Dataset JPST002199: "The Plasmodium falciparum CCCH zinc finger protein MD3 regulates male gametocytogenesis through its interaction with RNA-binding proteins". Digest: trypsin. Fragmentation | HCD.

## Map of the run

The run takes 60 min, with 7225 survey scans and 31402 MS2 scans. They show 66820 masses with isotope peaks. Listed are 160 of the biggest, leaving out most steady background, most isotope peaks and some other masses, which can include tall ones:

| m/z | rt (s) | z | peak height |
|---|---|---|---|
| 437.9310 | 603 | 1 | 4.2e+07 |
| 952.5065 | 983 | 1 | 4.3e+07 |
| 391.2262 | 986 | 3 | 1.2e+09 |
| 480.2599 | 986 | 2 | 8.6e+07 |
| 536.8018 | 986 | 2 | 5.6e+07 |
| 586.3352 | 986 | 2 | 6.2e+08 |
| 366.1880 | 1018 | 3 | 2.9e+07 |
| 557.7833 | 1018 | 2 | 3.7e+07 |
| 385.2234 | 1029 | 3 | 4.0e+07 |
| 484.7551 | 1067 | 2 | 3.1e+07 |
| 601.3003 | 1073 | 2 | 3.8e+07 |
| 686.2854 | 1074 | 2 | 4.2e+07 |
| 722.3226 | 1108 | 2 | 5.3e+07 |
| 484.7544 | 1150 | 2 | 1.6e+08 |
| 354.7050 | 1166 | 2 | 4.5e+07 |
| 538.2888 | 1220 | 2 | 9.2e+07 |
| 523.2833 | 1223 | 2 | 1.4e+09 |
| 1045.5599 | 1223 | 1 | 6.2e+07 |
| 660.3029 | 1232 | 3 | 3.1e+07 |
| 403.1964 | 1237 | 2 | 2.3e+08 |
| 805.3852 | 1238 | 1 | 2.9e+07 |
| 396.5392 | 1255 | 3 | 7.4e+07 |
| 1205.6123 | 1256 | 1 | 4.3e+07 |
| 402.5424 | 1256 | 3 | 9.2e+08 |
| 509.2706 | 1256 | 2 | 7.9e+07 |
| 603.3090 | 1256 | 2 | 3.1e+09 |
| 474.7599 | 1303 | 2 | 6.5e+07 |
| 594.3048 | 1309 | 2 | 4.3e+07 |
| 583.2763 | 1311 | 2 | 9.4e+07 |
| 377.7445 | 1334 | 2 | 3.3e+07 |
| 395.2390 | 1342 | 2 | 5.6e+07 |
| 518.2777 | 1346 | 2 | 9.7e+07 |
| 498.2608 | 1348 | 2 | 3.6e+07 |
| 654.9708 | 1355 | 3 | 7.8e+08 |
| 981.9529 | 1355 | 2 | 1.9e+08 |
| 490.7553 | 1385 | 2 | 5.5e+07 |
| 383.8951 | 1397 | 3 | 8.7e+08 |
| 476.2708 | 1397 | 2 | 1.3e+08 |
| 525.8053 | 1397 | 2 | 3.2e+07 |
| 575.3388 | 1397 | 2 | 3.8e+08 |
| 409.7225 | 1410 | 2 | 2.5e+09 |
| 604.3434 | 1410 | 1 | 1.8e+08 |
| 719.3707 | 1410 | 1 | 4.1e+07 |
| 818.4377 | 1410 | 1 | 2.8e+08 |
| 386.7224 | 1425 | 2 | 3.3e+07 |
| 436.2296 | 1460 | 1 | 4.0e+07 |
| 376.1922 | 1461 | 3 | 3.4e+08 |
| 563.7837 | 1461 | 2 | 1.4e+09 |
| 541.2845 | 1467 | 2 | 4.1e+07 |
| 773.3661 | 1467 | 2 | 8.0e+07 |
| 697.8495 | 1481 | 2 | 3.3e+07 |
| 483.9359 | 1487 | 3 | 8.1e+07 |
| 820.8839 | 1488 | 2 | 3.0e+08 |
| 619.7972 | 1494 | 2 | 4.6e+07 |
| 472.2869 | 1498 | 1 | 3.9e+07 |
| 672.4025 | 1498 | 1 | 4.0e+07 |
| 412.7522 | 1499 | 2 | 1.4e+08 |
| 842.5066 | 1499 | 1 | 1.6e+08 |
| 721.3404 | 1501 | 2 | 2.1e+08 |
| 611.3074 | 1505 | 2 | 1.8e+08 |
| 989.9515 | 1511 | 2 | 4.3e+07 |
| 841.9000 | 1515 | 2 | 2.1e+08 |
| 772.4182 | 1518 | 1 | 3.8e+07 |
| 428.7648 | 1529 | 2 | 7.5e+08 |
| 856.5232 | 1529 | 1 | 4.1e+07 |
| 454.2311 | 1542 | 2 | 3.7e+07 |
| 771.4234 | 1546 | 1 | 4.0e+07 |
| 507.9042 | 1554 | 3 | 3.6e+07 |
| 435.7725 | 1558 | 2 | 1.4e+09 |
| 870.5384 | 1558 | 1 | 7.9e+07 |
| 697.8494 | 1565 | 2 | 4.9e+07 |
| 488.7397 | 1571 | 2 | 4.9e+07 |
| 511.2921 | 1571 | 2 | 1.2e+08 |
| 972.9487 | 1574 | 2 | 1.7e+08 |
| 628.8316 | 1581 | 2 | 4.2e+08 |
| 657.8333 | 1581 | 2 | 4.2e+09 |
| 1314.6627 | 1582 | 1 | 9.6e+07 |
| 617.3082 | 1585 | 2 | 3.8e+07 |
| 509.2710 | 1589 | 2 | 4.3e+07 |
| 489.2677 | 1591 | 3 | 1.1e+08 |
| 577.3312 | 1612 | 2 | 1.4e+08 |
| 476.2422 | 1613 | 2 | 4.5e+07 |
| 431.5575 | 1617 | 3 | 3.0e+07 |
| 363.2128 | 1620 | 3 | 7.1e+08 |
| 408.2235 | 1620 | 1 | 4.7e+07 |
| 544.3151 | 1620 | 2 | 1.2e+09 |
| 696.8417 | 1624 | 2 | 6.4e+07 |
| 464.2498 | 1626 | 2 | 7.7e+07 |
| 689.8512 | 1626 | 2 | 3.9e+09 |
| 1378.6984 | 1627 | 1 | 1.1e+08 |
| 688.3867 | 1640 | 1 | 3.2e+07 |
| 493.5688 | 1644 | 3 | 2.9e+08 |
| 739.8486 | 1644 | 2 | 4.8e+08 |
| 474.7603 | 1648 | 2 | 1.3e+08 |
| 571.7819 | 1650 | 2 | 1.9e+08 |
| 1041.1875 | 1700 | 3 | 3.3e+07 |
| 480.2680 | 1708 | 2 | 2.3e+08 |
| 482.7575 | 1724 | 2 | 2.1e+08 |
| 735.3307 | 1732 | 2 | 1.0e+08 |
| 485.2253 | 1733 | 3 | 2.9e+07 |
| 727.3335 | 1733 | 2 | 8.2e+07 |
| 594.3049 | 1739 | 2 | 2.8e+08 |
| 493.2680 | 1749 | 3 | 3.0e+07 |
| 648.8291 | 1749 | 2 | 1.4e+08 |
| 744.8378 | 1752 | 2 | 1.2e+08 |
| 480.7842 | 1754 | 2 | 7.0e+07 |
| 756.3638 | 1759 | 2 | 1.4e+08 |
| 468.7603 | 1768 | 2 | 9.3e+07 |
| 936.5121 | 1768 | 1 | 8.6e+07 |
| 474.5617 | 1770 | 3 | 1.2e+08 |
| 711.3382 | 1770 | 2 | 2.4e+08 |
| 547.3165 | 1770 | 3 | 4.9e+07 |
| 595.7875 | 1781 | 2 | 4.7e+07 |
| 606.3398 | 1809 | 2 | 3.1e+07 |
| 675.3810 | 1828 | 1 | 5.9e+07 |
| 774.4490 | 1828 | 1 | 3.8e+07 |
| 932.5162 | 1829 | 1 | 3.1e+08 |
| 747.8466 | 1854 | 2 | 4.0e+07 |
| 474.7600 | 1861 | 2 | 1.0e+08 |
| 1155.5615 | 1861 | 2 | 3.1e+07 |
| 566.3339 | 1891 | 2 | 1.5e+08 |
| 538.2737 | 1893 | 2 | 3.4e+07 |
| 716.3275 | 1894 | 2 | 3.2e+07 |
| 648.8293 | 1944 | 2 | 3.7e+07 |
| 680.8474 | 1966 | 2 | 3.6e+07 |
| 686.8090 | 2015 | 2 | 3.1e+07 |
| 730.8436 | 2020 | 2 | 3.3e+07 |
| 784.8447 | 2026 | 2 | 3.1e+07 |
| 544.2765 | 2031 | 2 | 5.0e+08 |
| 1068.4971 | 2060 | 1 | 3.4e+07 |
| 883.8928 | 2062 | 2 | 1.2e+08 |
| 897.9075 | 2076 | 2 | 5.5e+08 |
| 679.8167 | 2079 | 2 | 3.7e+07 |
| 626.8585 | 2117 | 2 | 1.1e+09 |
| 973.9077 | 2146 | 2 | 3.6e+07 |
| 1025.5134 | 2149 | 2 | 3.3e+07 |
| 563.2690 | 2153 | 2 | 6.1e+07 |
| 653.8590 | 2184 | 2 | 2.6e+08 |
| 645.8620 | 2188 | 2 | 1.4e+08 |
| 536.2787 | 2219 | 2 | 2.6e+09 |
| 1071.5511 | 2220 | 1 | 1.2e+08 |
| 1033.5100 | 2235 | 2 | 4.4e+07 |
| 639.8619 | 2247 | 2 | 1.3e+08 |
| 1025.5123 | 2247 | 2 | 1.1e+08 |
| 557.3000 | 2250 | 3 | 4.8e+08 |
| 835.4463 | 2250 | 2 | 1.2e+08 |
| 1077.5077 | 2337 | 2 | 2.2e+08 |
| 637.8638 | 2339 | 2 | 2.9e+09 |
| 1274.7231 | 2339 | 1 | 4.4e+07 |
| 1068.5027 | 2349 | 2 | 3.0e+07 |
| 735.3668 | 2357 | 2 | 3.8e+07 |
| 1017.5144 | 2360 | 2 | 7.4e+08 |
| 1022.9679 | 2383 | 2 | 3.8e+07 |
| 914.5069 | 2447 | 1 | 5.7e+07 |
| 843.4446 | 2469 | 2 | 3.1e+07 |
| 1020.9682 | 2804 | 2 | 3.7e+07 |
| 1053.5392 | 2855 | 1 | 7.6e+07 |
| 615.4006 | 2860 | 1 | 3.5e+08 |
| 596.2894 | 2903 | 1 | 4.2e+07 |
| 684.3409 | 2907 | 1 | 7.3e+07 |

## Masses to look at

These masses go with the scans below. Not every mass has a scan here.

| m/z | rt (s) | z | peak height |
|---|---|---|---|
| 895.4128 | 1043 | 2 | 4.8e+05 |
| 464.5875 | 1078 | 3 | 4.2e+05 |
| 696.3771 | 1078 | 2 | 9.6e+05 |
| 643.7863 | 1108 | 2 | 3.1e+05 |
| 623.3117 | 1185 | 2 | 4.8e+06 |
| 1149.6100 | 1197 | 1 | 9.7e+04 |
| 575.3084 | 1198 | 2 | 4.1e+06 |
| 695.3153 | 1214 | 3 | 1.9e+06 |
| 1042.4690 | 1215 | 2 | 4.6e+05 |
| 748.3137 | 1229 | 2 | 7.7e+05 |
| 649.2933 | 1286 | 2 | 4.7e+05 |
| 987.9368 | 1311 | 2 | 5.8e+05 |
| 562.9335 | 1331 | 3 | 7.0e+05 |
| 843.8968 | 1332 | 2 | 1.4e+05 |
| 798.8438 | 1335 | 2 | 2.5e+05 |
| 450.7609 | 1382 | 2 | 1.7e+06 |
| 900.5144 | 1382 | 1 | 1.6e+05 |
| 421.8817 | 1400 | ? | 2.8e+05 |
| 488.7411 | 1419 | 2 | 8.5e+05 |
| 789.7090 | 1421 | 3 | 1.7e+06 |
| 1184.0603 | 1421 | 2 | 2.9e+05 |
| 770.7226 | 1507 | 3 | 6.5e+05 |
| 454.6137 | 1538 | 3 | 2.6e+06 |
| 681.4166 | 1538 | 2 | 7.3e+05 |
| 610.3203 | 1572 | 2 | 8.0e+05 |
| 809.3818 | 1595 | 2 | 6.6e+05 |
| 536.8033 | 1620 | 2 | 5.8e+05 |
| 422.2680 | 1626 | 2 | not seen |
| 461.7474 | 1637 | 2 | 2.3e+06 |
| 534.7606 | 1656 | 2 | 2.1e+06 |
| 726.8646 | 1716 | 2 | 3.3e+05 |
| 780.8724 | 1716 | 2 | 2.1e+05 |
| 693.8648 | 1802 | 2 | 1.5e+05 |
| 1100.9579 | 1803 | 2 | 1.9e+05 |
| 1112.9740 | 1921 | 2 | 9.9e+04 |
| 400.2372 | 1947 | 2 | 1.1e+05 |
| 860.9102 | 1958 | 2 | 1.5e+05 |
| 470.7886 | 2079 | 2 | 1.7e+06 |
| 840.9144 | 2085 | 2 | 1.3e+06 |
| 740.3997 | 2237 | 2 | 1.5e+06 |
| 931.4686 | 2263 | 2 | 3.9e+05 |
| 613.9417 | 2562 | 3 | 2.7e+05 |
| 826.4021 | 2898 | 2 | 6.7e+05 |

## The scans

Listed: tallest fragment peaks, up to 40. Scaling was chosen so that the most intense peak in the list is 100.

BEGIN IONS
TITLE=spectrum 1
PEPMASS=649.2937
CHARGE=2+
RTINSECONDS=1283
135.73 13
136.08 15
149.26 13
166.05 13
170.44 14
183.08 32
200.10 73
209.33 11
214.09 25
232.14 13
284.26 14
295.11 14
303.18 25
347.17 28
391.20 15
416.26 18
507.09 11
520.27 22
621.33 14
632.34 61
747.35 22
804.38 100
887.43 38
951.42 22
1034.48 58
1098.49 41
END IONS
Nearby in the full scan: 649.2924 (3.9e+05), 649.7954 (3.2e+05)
Best candidate: AQFM[+15.9949]GDSELAGR
Conf.: near certain
Competing matches: none close
Annotated peaks: 183.08 (b2-NH3) | 200.10 (b2) | 232.14 (y2) | 295.11 (int FM[+15.9949]) | 303.18 (y3) | 347.17 (b3) | 416.26 (y4) | 632.34 (y6) | 747.35 (y7) | 804.38 (y8) | 887.43 (y9-CH4SO) | 951.42 (y9) | 1034.48 (y10-CH4SO) | 1098.49 (y10)

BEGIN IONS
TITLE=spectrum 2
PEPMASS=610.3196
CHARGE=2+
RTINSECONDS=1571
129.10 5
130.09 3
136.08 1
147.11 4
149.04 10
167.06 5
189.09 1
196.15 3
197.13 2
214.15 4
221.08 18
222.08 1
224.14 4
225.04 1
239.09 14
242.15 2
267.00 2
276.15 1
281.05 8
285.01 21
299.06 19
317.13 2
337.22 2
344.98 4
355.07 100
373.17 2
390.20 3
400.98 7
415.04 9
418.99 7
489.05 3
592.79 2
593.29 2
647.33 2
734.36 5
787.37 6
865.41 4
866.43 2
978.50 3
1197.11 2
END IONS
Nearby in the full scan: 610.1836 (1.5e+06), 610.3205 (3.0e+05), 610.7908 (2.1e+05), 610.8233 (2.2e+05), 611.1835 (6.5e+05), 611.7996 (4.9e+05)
Best candidate: QLIMSSGINEK
Conf.: very likely
Competing matches: none close
Annotated peaks: 129.10 (y1-H2O) | 130.09 (y1-NH3) | 147.11 (y1) | 214.15 (a2) | 224.14 (b2-H2O) | 242.15 (b2) | 276.15 (y2) | 337.22 (b3-H2O) | 373.17 (y3-NH3) | 390.20 (y3) | 647.33 (y6) | 734.36 (y7) | 865.41 (y8) | 978.50 (y9)

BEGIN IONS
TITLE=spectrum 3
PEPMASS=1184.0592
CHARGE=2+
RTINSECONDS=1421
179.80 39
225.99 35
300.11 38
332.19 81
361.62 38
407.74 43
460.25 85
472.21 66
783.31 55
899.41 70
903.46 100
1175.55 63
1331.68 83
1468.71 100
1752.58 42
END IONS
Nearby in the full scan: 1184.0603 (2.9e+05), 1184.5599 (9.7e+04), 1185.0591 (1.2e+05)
Best candidate: LDNEVDNVHNNSISENIQNAK
Conf.: very likely
Competing matches: none close
Annotated peaks: 332.19 (y3) | 460.25 (y4) | 472.21 (b4) | 783.31 (b7-NH3) | 899.41 (b8) | 903.46 (y8) | 1175.55 (precursor-NH3++) | 1331.68 (y12) | 1468.71 (y13)

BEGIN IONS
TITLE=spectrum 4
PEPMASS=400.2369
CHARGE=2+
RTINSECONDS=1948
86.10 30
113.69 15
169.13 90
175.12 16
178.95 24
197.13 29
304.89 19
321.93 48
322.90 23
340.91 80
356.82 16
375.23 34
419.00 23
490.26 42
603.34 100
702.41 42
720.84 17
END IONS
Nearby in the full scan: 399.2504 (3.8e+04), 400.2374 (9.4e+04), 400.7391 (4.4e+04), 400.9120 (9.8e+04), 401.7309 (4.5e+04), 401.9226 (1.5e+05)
Best candidate: PVIDVTR
Conf.: near certain
Competing matches: none close
Annotated peaks: 86.10 (imm. L/I) | 169.13 (a2) | 175.12 (y1) | 197.13 (b2) | 375.23 (y3) | 490.26 (y4) | 603.34 (y5) | 702.41 (y6)

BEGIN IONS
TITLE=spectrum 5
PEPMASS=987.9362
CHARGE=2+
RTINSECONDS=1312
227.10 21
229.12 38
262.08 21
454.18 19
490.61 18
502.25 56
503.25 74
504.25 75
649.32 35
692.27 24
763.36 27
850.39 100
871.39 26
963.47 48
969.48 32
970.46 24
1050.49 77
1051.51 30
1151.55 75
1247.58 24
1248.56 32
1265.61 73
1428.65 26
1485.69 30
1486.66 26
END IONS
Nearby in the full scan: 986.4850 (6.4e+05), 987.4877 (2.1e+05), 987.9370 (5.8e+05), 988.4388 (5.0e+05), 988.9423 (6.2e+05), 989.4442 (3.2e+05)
Best candidate: IDTC[+57.0215]GYNTSLSNGNETTK
Conf.: near certain
Competing matches: none close
Annotated peaks: 229.12 (b2) | 262.08 (int TC[+57.0215]) | 649.32 (y6) | 692.27 (b6-H2O) | 763.36 (y7) | 850.39 (y8) | 963.47 (y9) | 1050.49 (y10) | 1151.55 (y11) | 1247.58 (y12-H2O) | 1248.56 (y12-NH3) | 1265.61 (y12) | 1428.65 (y13) | 1485.69 (y14)

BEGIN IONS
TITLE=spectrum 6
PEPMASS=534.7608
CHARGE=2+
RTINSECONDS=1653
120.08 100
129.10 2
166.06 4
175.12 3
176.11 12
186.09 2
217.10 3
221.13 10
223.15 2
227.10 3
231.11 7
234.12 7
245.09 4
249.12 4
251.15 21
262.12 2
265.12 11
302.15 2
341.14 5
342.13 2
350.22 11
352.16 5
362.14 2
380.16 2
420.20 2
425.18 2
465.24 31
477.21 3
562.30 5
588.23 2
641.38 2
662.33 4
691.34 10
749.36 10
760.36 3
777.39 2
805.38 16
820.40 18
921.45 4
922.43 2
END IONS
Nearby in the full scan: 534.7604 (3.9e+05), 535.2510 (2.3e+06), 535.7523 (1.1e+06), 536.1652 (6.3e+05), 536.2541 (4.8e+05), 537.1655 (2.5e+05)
Best candidate: FTASELMNR
Conf.: near certain
Competing matches: none close
Annotated peaks: 120.08 (imm. F) | 175.12 (y1) | 221.13 (a2) | 231.11 (b2-H2O) | 249.12 (b2) | 302.15 (b3-H2O) | 420.20 (y3) | 662.33 (y5) | 749.36 (y6) | 820.40 (y7) | 921.45 (y8)

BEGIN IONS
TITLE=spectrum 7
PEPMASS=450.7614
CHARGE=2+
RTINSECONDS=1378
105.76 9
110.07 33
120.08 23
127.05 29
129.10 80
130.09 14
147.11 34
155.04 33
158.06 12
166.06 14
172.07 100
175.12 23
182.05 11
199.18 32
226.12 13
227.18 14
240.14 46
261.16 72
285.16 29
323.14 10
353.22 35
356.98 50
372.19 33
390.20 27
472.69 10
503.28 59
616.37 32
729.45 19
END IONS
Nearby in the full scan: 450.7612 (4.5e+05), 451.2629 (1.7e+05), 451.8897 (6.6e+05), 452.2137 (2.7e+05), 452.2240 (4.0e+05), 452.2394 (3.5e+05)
Best candidate: GNLIIENK
Conf.: near certain
Competing matches: none close
Annotated peaks: 129.10 (y1-H2O) | 130.09 (y1-NH3) | 147.11 (y1) | 155.04 (b2-NH3) | 172.07 (b2) | 199.18 (int LI-CO) | 227.18 (int LI) | 261.16 (y2) | 285.16 (b3) | 372.19 (y3-H2O) | 390.20 (y3) | 503.28 (y4) | 616.37 (y5) | 729.45 (y6)

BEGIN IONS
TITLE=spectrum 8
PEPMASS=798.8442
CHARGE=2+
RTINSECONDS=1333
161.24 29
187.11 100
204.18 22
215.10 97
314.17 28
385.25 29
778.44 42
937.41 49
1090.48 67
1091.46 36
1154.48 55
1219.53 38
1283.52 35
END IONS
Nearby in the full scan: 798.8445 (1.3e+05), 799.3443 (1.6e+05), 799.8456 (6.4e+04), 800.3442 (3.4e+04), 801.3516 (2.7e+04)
Best candidate: DVVEGC[+57.0215]STGM[+15.9949]C[+57.0215]PLR
Conf.: very likely
Competing matches: none close
Annotated peaks: 187.11 (a2) | 215.10 (b2) | 314.17 (b3) | 385.25 (y3) | 937.41 (y8) | 1090.48 (y10-CH4SO) | 1154.48 (y10) | 1283.52 (y11)

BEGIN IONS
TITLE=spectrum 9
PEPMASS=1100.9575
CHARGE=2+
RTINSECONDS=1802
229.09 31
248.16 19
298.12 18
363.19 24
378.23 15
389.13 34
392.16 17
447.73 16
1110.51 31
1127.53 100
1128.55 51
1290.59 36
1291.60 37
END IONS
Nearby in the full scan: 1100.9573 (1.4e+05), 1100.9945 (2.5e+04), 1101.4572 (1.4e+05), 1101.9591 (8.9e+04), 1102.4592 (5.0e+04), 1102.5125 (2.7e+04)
Best candidate: NNC[+57.0215]MNNYYPYNNYIDTK
Conf.: very likely
Competing matches: none close
Annotated peaks: 229.09 (b2) | 248.16 (y2) | 363.19 (y3) | 389.13 (b3) | 392.16 (int NNY) | 1110.51 (y9-NH3) | 1127.53 (y9) | 1290.59 (y10) | 1291.60 (y10 iso1)

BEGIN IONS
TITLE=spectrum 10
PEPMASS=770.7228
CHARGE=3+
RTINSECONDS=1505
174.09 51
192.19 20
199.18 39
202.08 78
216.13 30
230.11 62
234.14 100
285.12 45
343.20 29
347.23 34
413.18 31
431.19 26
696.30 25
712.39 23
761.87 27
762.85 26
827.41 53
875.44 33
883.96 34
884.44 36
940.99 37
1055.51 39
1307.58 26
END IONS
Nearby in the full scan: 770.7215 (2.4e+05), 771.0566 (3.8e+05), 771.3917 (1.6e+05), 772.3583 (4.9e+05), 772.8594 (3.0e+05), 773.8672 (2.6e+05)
Best candidate: NSTQIIIENNKNNDTTYISK
Conf.: very likely
Competing matches: none close
Annotated peaks: 174.09 (a2) | 202.08 (b2) | 216.13 (y2-H2O) | 230.11 (int TQ) | 234.14 (y2) | 285.12 (b3-H2O) | 343.20 (int TQI) | 347.23 (y3) | 413.18 (b4-H2O) | 431.19 (b4) | 712.39 (y6) | 761.87 (y13-H2O++) | 827.41 (y7) | 875.44 (y15-NH3++) | 883.96 (y15++) | 1055.51 (y9)

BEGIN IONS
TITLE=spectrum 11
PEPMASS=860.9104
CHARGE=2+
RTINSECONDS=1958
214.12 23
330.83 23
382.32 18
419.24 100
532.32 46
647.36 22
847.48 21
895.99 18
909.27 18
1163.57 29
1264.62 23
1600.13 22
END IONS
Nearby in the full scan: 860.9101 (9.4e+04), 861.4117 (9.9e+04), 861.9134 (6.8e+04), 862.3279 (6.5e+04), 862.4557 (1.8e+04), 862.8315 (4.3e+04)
Best candidate: VNENTDNSSIDIPFR
Conf.: near certain
Competing matches: none close
Annotated peaks: 214.12 (b2) | 419.24 (y3) | 532.32 (y4) | 647.36 (y5) | 847.48 (y7) | 1163.57 (y10) | 1264.62 (y11)

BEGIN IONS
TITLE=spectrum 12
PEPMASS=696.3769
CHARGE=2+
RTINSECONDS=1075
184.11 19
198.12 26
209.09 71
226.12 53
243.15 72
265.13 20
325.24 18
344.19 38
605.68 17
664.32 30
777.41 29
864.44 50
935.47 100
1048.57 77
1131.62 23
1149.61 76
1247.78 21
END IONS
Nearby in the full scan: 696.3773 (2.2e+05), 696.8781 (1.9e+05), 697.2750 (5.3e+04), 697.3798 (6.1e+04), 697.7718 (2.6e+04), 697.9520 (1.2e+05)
Best candidate: NKTLASLNSTNTK
Conf.: near certain
Competing matches: none close
Annotated peaks: 226.12 (b2-NH3) | 243.15 (b2) | 344.19 (b3) | 664.32 (y6) | 777.41 (y7) | 864.44 (y8) | 935.47 (y9) | 1048.57 (y10) | 1131.62 (y11-H2O) | 1149.61 (y11)

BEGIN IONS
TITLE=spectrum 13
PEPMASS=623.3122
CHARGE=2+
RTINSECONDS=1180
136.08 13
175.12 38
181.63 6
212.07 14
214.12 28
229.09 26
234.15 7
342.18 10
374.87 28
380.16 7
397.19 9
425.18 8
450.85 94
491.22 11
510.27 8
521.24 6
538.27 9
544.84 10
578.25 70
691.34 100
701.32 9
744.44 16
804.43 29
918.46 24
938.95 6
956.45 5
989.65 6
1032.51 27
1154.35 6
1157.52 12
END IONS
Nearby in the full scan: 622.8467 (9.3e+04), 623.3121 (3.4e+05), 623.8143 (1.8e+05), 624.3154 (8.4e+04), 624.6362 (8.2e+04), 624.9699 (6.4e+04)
Best candidate: VNNNLISSNDR
Conf.: near certain
Competing matches: none close
Annotated peaks: 175.12 (y1) | 214.12 (b2) | 229.09 (int NN) | 342.18 (int NNL) | 425.18 (b4-NH3) | 491.22 (y4) | 538.27 (b5-NH3) | 578.25 (y5) | 691.34 (y6) | 804.43 (y7) | 918.46 (y8) | 1032.51 (y9)

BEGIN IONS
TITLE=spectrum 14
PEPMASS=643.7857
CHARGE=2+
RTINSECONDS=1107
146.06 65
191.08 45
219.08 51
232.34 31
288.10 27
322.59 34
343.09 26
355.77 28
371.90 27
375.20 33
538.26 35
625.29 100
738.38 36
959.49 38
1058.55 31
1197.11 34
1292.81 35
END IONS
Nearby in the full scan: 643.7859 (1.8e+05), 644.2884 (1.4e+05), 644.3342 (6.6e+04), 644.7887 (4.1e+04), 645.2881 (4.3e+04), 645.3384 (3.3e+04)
Best candidate: MSSENLSYNNK
Conf.: near certain
Competing matches: none close
Annotated peaks: 191.08 (a2) | 219.08 (b2) | 288.10 (b3-H2O) | 375.20 (y3) | 538.26 (y4) | 625.29 (y5) | 738.38 (y6)

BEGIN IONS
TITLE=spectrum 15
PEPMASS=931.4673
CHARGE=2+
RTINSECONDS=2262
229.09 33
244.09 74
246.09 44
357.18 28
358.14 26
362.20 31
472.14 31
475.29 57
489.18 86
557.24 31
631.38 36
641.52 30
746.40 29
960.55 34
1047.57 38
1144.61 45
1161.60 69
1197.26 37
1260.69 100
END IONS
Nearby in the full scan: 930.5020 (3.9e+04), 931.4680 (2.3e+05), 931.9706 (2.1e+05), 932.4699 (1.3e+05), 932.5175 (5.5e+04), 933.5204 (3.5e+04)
Best candidate: MNNEIVNSTIDGVLNTK
Conf.: near certain
Competing matches: none close
Annotated peaks: 229.09 (int NN) | 244.09 (int NE) | 246.09 (b2) | 357.18 (int NEI) | 358.14 (int NNE) | 362.20 (y3) | 472.14 (b4-NH3) | 475.29 (y4) | 489.18 (b4) | 631.38 (y6) | 746.40 (y7) | 960.55 (y9) | 1047.57 (y10) | 1144.61 (y11-NH3) | 1161.60 (y11) | 1260.69 (y12)

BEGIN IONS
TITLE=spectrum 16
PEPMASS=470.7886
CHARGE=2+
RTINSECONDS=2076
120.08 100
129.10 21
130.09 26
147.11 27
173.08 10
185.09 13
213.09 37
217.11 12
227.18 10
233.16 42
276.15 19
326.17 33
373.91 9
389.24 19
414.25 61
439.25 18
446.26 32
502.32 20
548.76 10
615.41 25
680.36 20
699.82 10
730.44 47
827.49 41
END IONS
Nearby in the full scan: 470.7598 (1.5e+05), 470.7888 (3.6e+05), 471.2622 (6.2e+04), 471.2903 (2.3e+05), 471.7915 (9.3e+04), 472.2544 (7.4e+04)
Best candidate: IPDILLEK
Conf.: near certain
Competing matches: none close
Annotated peaks: 129.10 (y1-H2O) | 130.09 (y1-NH3) | 147.11 (y1) | 185.09 (int PD-CO) | 213.09 (int PD) | 227.18 (int IL) | 276.15 (y2) | 326.17 (b3) | 389.24 (y3) | 414.25 (y7++) | 439.25 (b4) | 502.32 (y4) | 615.41 (y5) | 730.44 (y6) | 827.49 (y7)

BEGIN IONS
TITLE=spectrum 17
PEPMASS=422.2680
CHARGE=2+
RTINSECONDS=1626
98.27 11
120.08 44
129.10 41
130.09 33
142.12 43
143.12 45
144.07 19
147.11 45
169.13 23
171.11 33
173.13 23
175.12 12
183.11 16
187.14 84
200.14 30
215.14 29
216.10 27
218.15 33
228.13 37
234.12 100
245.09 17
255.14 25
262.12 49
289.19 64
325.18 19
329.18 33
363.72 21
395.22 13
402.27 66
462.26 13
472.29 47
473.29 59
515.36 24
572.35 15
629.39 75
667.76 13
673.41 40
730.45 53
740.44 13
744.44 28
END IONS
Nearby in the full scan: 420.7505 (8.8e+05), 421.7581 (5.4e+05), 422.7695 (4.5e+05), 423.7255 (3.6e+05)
Best candidate: LTNILAAK
Conf.: near certain
Competing matches: none close
Annotated peaks: 129.10 (y1-H2O) | 130.09 (y1-NH3) | 147.11 (y1) | 187.14 (a2) | 200.14 (y2-H2O) | 215.14 (b2) | 218.15 (y2) | 289.19 (y3) | 329.18 (b3) | 402.27 (y4) | 515.36 (y5) | 629.39 (y6) | 730.45 (y7)

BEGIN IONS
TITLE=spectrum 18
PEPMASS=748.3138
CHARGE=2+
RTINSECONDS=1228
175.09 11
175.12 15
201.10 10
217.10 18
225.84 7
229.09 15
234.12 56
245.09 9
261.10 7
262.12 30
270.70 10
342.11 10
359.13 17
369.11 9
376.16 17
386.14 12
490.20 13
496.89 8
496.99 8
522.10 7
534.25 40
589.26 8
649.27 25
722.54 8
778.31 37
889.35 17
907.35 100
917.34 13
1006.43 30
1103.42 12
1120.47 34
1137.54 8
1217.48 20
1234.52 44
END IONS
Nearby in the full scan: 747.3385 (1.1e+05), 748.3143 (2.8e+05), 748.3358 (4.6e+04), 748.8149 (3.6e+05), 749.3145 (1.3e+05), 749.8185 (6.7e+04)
Best candidate: NFNNVEEDNMNR
Conf.: near certain
Competing matches: none close
Annotated peaks: 175.12 (y1) | 229.09 (int NN) | 234.12 (a2) | 245.09 (b2-NH3) | 262.12 (b2) | 359.13 (b3-NH3) | 376.16 (b3) | 490.20 (b4) | 534.25 (y4) | 589.26 (b5) | 649.27 (y5) | 778.31 (y6) | 889.35 (y7-H2O) | 907.35 (y7) | 1006.43 (y8) | 1103.42 (y9-NH3) | 1120.47 (y9) | 1217.48 (y10-NH3) | 1234.52 (y10)

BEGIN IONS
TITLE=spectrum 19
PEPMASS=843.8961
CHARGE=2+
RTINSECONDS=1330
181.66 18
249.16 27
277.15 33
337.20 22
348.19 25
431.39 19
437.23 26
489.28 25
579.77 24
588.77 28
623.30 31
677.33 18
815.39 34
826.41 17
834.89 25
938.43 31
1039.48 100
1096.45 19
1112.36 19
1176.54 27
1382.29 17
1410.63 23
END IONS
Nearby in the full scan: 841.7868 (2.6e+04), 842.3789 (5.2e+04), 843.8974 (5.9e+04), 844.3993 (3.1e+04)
Best candidate: LYAYHTFNGSEQTR
Conf.: very likely
Competing matches: none close
Annotated peaks: 249.16 (a2) | 277.15 (b2) | 348.19 (b3) | 579.77 (y10-H2O++) | 588.77 (y10++) | 677.33 (y6) | 834.89 (precursor-H2O++) | 938.43 (y8) | 1039.48 (y9) | 1176.54 (y10) | 1410.63 (y12)

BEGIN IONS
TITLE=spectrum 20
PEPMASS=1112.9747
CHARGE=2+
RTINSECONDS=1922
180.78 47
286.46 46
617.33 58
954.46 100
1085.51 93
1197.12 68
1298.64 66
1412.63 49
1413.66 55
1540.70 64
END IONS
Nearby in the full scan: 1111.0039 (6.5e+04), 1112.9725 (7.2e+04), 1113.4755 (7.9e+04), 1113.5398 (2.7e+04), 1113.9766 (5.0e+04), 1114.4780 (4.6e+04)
Best candidate: EMM[+15.9949]NYQNNVMSSYLNNTR
Conf.: toss-up
Competing matches: EM[+15.9949]MNYQNNVMSSYLNNTR, long shot
Too few site-determining ions to place the modification firmly.
Annotated peaks for the first candidate: 617.33 (y5) | 954.46 (y8) | 1085.51 (y9) | 1298.64 (y11) | 1412.63 (y12) | 1540.70 (y13)

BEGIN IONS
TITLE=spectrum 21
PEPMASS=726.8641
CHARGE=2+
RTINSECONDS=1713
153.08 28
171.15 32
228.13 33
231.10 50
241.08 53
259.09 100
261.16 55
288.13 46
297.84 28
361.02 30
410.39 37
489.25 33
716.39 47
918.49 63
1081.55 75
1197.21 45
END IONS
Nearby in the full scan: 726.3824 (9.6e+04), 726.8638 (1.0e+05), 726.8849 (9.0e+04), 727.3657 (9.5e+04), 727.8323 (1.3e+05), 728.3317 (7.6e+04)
Best candidate: EEIYTTNLDINK
Conf.: very likely
Competing matches: none close
Annotated peaks: 228.13 (int NL) | 231.10 (a2) | 241.08 (b2-H2O) | 259.09 (b2) | 261.16 (y2) | 716.39 (y6) | 918.49 (y8) | 1081.55 (y9)

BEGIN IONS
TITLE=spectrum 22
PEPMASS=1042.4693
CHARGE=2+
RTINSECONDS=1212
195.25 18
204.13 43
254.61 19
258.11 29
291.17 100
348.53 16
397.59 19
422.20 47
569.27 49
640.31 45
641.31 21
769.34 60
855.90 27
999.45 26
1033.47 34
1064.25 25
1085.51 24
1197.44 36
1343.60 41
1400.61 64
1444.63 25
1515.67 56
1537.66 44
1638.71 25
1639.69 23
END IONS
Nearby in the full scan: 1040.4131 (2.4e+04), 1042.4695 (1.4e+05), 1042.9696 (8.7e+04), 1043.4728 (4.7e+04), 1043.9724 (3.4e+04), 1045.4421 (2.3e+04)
Best candidate: SSTVATHGSQENSSAAFMSGK
Conf.: near certain
Competing matches: none close
Annotated peaks: 204.13 (y2) | 258.11 (b3-H2O) | 291.17 (y3) | 422.20 (y4) | 569.27 (y5) | 640.31 (y6) | 769.34 (y15++) | 999.45 (y10) | 1033.47 (precursor-H2O++) | 1343.60 (y13) | 1400.61 (y14) | 1444.63 (b15) | 1515.67 (b16) | 1537.66 (y15) | 1638.71 (y16)

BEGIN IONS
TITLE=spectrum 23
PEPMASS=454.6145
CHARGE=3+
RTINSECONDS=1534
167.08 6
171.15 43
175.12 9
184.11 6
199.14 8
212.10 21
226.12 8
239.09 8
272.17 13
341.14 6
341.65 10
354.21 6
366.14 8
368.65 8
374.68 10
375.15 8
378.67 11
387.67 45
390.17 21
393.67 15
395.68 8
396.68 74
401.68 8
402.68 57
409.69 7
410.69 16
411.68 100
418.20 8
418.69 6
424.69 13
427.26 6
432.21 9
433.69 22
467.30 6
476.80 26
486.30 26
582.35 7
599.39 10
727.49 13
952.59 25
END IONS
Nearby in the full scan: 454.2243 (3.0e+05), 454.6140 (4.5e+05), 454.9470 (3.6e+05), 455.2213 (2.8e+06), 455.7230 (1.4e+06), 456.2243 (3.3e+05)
Best candidate: VVPNPQKLPITR
Conf.: near certain
Competing matches: none close
Annotated peaks: 171.15 (a2) | 175.12 (y1) | 199.14 (b2) | 354.21 (int PQK) | 467.30 (int PQKL) | 476.80 (y8++) | 486.30 (y4) | 582.35 (y10++) | 599.39 (y5) | 727.49 (y6) | 952.59 (y8)

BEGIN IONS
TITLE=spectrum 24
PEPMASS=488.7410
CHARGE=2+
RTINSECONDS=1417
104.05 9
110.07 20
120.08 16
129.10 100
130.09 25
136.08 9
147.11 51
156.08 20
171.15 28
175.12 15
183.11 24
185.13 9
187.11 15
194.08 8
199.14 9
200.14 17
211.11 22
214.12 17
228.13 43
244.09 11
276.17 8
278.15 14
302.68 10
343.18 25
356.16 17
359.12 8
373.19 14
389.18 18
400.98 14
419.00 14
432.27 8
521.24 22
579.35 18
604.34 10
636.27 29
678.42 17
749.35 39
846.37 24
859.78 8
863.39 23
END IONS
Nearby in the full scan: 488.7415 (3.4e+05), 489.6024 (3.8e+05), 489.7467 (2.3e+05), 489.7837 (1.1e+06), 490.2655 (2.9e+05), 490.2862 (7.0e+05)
Best candidate: LNLDDQMK
Conf.: near certain
Competing matches: none close
Annotated peaks: 104.05 (imm. M) | 129.10 (y1-H2O) | 130.09 (y1-NH3) | 147.11 (y1) | 200.14 (a2) | 211.11 (b2-NH3) | 228.13 (b2) | 244.09 (int DQ) | 278.15 (y2) | 359.12 (int DDQ) | 389.18 (y3-NH3) | 521.24 (y4) | 636.27 (y5) | 749.35 (y6) | 846.37 (y7-NH3) | 863.39 (y7)

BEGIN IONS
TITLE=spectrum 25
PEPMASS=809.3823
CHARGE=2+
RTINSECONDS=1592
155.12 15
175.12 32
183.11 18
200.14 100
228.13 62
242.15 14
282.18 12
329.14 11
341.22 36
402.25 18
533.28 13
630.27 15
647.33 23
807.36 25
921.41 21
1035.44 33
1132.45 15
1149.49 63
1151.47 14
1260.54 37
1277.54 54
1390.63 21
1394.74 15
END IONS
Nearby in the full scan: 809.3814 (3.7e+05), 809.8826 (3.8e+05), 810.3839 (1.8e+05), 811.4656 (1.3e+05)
Best candidate: NLLQNNNC[+57.0215]NMNIR
Conf.: near certain
Competing matches: none close
Annotated peaks: 175.12 (y1) | 200.14 (a2) | 228.13 (b2) | 242.15 (int LQ) | 341.22 (b3) | 402.25 (y3) | 533.28 (y4) | 647.33 (y5) | 807.36 (y6) | 921.41 (y7) | 1035.44 (y8) | 1149.49 (y9) | 1277.54 (y10) | 1390.63 (y11)

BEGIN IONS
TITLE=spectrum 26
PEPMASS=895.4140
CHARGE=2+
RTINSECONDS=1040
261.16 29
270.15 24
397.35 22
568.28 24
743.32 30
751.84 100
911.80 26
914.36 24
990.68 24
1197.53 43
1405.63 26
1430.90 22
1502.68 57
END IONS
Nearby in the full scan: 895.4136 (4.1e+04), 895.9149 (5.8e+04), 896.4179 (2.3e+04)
Best candidate: TSVPNEDENNTNTINK
Conf.: very likely
Competing matches: none close
Annotated peaks: 261.16 (y2) | 270.15 (b3-H2O) | 743.32 (b7) | 751.84 (y13++) | 1405.63 (y12) | 1502.68 (y13)

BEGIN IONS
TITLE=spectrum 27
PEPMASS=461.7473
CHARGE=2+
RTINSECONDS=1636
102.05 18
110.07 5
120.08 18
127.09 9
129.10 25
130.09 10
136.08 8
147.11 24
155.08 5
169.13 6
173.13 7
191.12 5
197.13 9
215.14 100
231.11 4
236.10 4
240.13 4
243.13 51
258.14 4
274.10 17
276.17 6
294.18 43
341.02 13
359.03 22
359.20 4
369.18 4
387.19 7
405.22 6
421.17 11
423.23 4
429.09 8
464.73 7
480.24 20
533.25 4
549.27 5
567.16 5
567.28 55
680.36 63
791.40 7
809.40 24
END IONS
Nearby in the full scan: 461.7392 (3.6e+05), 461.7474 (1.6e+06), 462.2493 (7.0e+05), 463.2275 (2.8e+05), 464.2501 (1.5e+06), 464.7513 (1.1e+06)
Best candidate: LEISGEFK
Conf.: near certain
Competing matches: none close
Annotated peaks: 102.05 (imm. E) | 120.08 (imm. F) | 129.10 (y1-H2O) | 130.09 (y1-NH3) | 147.11 (y1) | 215.14 (a2) | 240.13 (int ISG-H2O) | 243.13 (b2) | 258.14 (int ISG) | 274.10 (int SGE) | 276.17 (y2-H2O) | 294.18 (y2) | 387.19 (int EISG) | 405.22 (y3-H2O) | 421.17 (int SGEF) | 423.23 (y3) | 480.24 (y4) | 549.27 (y5-H2O) | 567.28 (y5) | 680.36 (y6) | 809.40 (y7)

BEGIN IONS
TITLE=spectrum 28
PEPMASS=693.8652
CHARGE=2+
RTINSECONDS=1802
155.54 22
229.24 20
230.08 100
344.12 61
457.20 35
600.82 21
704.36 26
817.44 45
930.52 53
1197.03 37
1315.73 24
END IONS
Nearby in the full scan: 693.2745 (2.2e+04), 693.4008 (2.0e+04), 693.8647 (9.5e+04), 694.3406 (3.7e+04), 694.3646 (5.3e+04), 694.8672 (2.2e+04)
Best candidate: NDNIIIDTNNLK
Conf.: very likely
Competing matches: none close
Annotated peaks: 230.08 (b2) | 344.12 (b3) | 457.20 (b4) | 704.36 (y6) | 817.44 (y7) | 930.52 (y8)

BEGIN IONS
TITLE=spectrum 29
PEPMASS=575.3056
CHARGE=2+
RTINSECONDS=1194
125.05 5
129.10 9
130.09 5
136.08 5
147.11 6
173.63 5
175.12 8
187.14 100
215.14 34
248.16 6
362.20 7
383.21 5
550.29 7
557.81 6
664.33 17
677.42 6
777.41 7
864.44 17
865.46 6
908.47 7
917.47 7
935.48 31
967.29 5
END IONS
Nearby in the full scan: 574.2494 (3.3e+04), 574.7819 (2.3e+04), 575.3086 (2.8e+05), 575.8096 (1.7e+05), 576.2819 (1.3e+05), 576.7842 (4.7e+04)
Relative to scan 12, the neutral mass is about 242.14 Da lighter. Recurring here: scan 12's y6, y7, y8 and y9.
Best candidate: TLASLNSTNTK
Conf.: very likely
Competing matches: none close
Annotated peaks: 129.10 (y1-H2O) | 130.09 (y1-NH3) | 147.11 (y1) | 187.14 (a2) | 215.14 (b2) | 248.16 (y2) | 362.20 (y3) | 550.29 (y5) | 664.33 (y6) | 777.41 (y7) | 864.44 (y8) | 917.47 (y9-H2O) | 935.48 (y9)

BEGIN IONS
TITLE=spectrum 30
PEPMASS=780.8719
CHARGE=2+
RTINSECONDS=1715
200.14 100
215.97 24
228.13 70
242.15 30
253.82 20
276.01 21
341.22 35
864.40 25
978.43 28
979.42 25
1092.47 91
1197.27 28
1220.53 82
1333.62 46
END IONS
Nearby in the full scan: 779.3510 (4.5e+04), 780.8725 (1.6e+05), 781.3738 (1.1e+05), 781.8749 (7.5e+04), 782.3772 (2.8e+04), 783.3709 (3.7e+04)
Against scan 25, this peptide measures about 57.02 Da lighter. Shared peaks include that scan's b2 and b3. Shifted by that mass: that scan's y8 to 978.43, y9 to 1092.47, y10 to 1220.53, y11 to 1333.62.
Best candidate: NLLQNNNCNMNIR
Conf.: very likely
Competing matches: none close
Annotated peaks: 200.14 (a2) | 228.13 (b2) | 242.15 (int LQ) | 341.22 (b3) | 978.43 (y8) | 1092.47 (y9) | 1220.53 (y10) | 1333.62 (y11)

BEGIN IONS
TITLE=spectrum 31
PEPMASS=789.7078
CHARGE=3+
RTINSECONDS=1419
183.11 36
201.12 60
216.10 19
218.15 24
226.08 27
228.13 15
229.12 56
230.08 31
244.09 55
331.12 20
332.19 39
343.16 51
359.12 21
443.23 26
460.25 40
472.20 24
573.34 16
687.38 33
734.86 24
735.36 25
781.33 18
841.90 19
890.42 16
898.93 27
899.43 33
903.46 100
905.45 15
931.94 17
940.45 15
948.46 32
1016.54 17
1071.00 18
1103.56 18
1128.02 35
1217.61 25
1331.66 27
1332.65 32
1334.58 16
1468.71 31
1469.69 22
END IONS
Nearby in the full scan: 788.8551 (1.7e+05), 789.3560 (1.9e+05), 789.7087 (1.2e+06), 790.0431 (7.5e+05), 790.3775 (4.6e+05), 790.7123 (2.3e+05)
Same neutral mass as scan 3, at another charge and at about the same time. Shared peaks include scan 3's b4, y3, y4, y8, y12 and y13.
Best candidate: LDNEVDNVHNNSISENIQNAK
Conf.: near certain
Competing matches: none close
Annotated peaks: 201.12 (a2) | 216.10 (int NE-CO) | 218.15 (y2) | 226.08 (int NE-H2O) | 228.13 (int NI) | 229.12 (b2) | 230.08 (int DN) | 244.09 (int NE) | 331.12 (int SEN) | 332.19 (y3) | 343.16 (b3) | 359.12 (int DNE) | 443.23 (y4-NH3) | 460.25 (y4) | 472.20 (b4) | 573.34 (y5) | 687.38 (y6) | 734.86 (y13++) | 735.36 (y13++ iso1) | 890.42 (y16-NH3++) | 898.93 (y16++) | 899.43 (y16++ iso1) | 903.46 (y8) | 948.46 (y17++) | 1016.54 (y9) | 1103.56 (y10) | 1217.61 (y11) | 1331.66 (y12) | 1332.65 (y12 iso1) | 1468.71 (y13)

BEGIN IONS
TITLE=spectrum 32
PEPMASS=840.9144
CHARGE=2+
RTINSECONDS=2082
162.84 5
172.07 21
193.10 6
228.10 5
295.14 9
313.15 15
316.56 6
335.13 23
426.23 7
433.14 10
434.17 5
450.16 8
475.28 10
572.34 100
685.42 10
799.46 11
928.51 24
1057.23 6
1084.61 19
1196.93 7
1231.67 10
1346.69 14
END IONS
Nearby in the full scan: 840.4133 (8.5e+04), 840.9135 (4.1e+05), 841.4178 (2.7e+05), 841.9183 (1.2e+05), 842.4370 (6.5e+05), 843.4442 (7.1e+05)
Best candidate: NGYDFGVENIPSQIK
Conf.: near certain
Competing matches: none close
Annotated peaks: 172.07 (b2) | 295.14 (int PSQ-H2O) | 313.15 (int PSQ) | 335.13 (b3) | 426.23 (int IPSQ) | 433.14 (b4-NH3) | 450.16 (b4) | 475.28 (y4) | 572.34 (y5) | 685.42 (y6) | 799.46 (y7) | 928.51 (y8) | 1084.61 (y10) | 1231.67 (y11) | 1346.69 (y12)

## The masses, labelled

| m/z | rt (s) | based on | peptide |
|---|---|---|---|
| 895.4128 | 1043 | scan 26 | TSVPNEDENNTNTINK |
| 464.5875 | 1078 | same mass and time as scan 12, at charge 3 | NKTLASLNSTNTK |
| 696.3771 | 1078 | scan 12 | NKTLASLNSTNTK |
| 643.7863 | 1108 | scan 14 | MSSENLSYNNK |
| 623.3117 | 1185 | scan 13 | VNNNLISSNDR |
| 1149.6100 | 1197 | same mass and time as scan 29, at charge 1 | TLASLNSTNTK |
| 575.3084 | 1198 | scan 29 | TLASLNSTNTK |
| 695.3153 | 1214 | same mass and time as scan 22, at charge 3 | SSTVATHGSQENSSAAFMSGK |
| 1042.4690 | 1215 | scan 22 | SSTVATHGSQENSSAAFMSGK |
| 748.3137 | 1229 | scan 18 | NFNNVEEDNMNR |
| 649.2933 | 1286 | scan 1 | AQFM[+15.9949]GDSELAGR |
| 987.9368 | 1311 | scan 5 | IDTC[+57.0215]GYNTSLSNGNETTK |
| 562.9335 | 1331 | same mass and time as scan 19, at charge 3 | LYAYHTFNGSEQTR |
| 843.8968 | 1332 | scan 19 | LYAYHTFNGSEQTR |
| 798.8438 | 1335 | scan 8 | DVVEGC[+57.0215]STGM[+15.9949]C[+57.0215]PLR |
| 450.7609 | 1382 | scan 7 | GNLIIENK |
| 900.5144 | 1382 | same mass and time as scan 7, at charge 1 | GNLIIENK |
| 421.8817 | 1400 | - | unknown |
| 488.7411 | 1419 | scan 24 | LNLDDQMK |
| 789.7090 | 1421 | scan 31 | LDNEVDNVHNNSISENIQNAK |
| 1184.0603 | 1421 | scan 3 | LDNEVDNVHNNSISENIQNAK |
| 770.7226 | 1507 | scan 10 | NSTQIIIENNKNNDTTYISK |
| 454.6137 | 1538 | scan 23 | VVPNPQKLPITR |
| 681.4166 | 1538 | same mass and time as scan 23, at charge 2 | VVPNPQKLPITR |
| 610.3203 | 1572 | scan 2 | QLIMSSGINEK |
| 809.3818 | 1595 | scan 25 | NLLQNNNC[+57.0215]NMNIR |
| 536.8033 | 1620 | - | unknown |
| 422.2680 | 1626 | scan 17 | LTNILAAK |
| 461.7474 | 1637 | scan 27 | LEISGEFK |
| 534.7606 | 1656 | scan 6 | FTASELMNR |
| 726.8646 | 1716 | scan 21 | EEIYTTNLDINK |
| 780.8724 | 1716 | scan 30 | NLLQNNNCNMNIR |
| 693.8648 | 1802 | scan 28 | NDNIIIDTNNLK |
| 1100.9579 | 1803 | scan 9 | NNC[+57.0215]MNNYYPYNNYIDTK |
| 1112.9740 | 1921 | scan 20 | EMM[+15.9949]NYQNNVMSSYLNNTR (site uncertain) |
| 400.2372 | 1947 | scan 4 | PVIDVTR |
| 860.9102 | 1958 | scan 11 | VNENTDNSSIDIPFR |
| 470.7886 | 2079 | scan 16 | IPDILLEK |
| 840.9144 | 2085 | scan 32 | NGYDFGVENIPSQIK |
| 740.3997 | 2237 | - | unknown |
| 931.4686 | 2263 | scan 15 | MNNEIVNSTIDGVLNTK |
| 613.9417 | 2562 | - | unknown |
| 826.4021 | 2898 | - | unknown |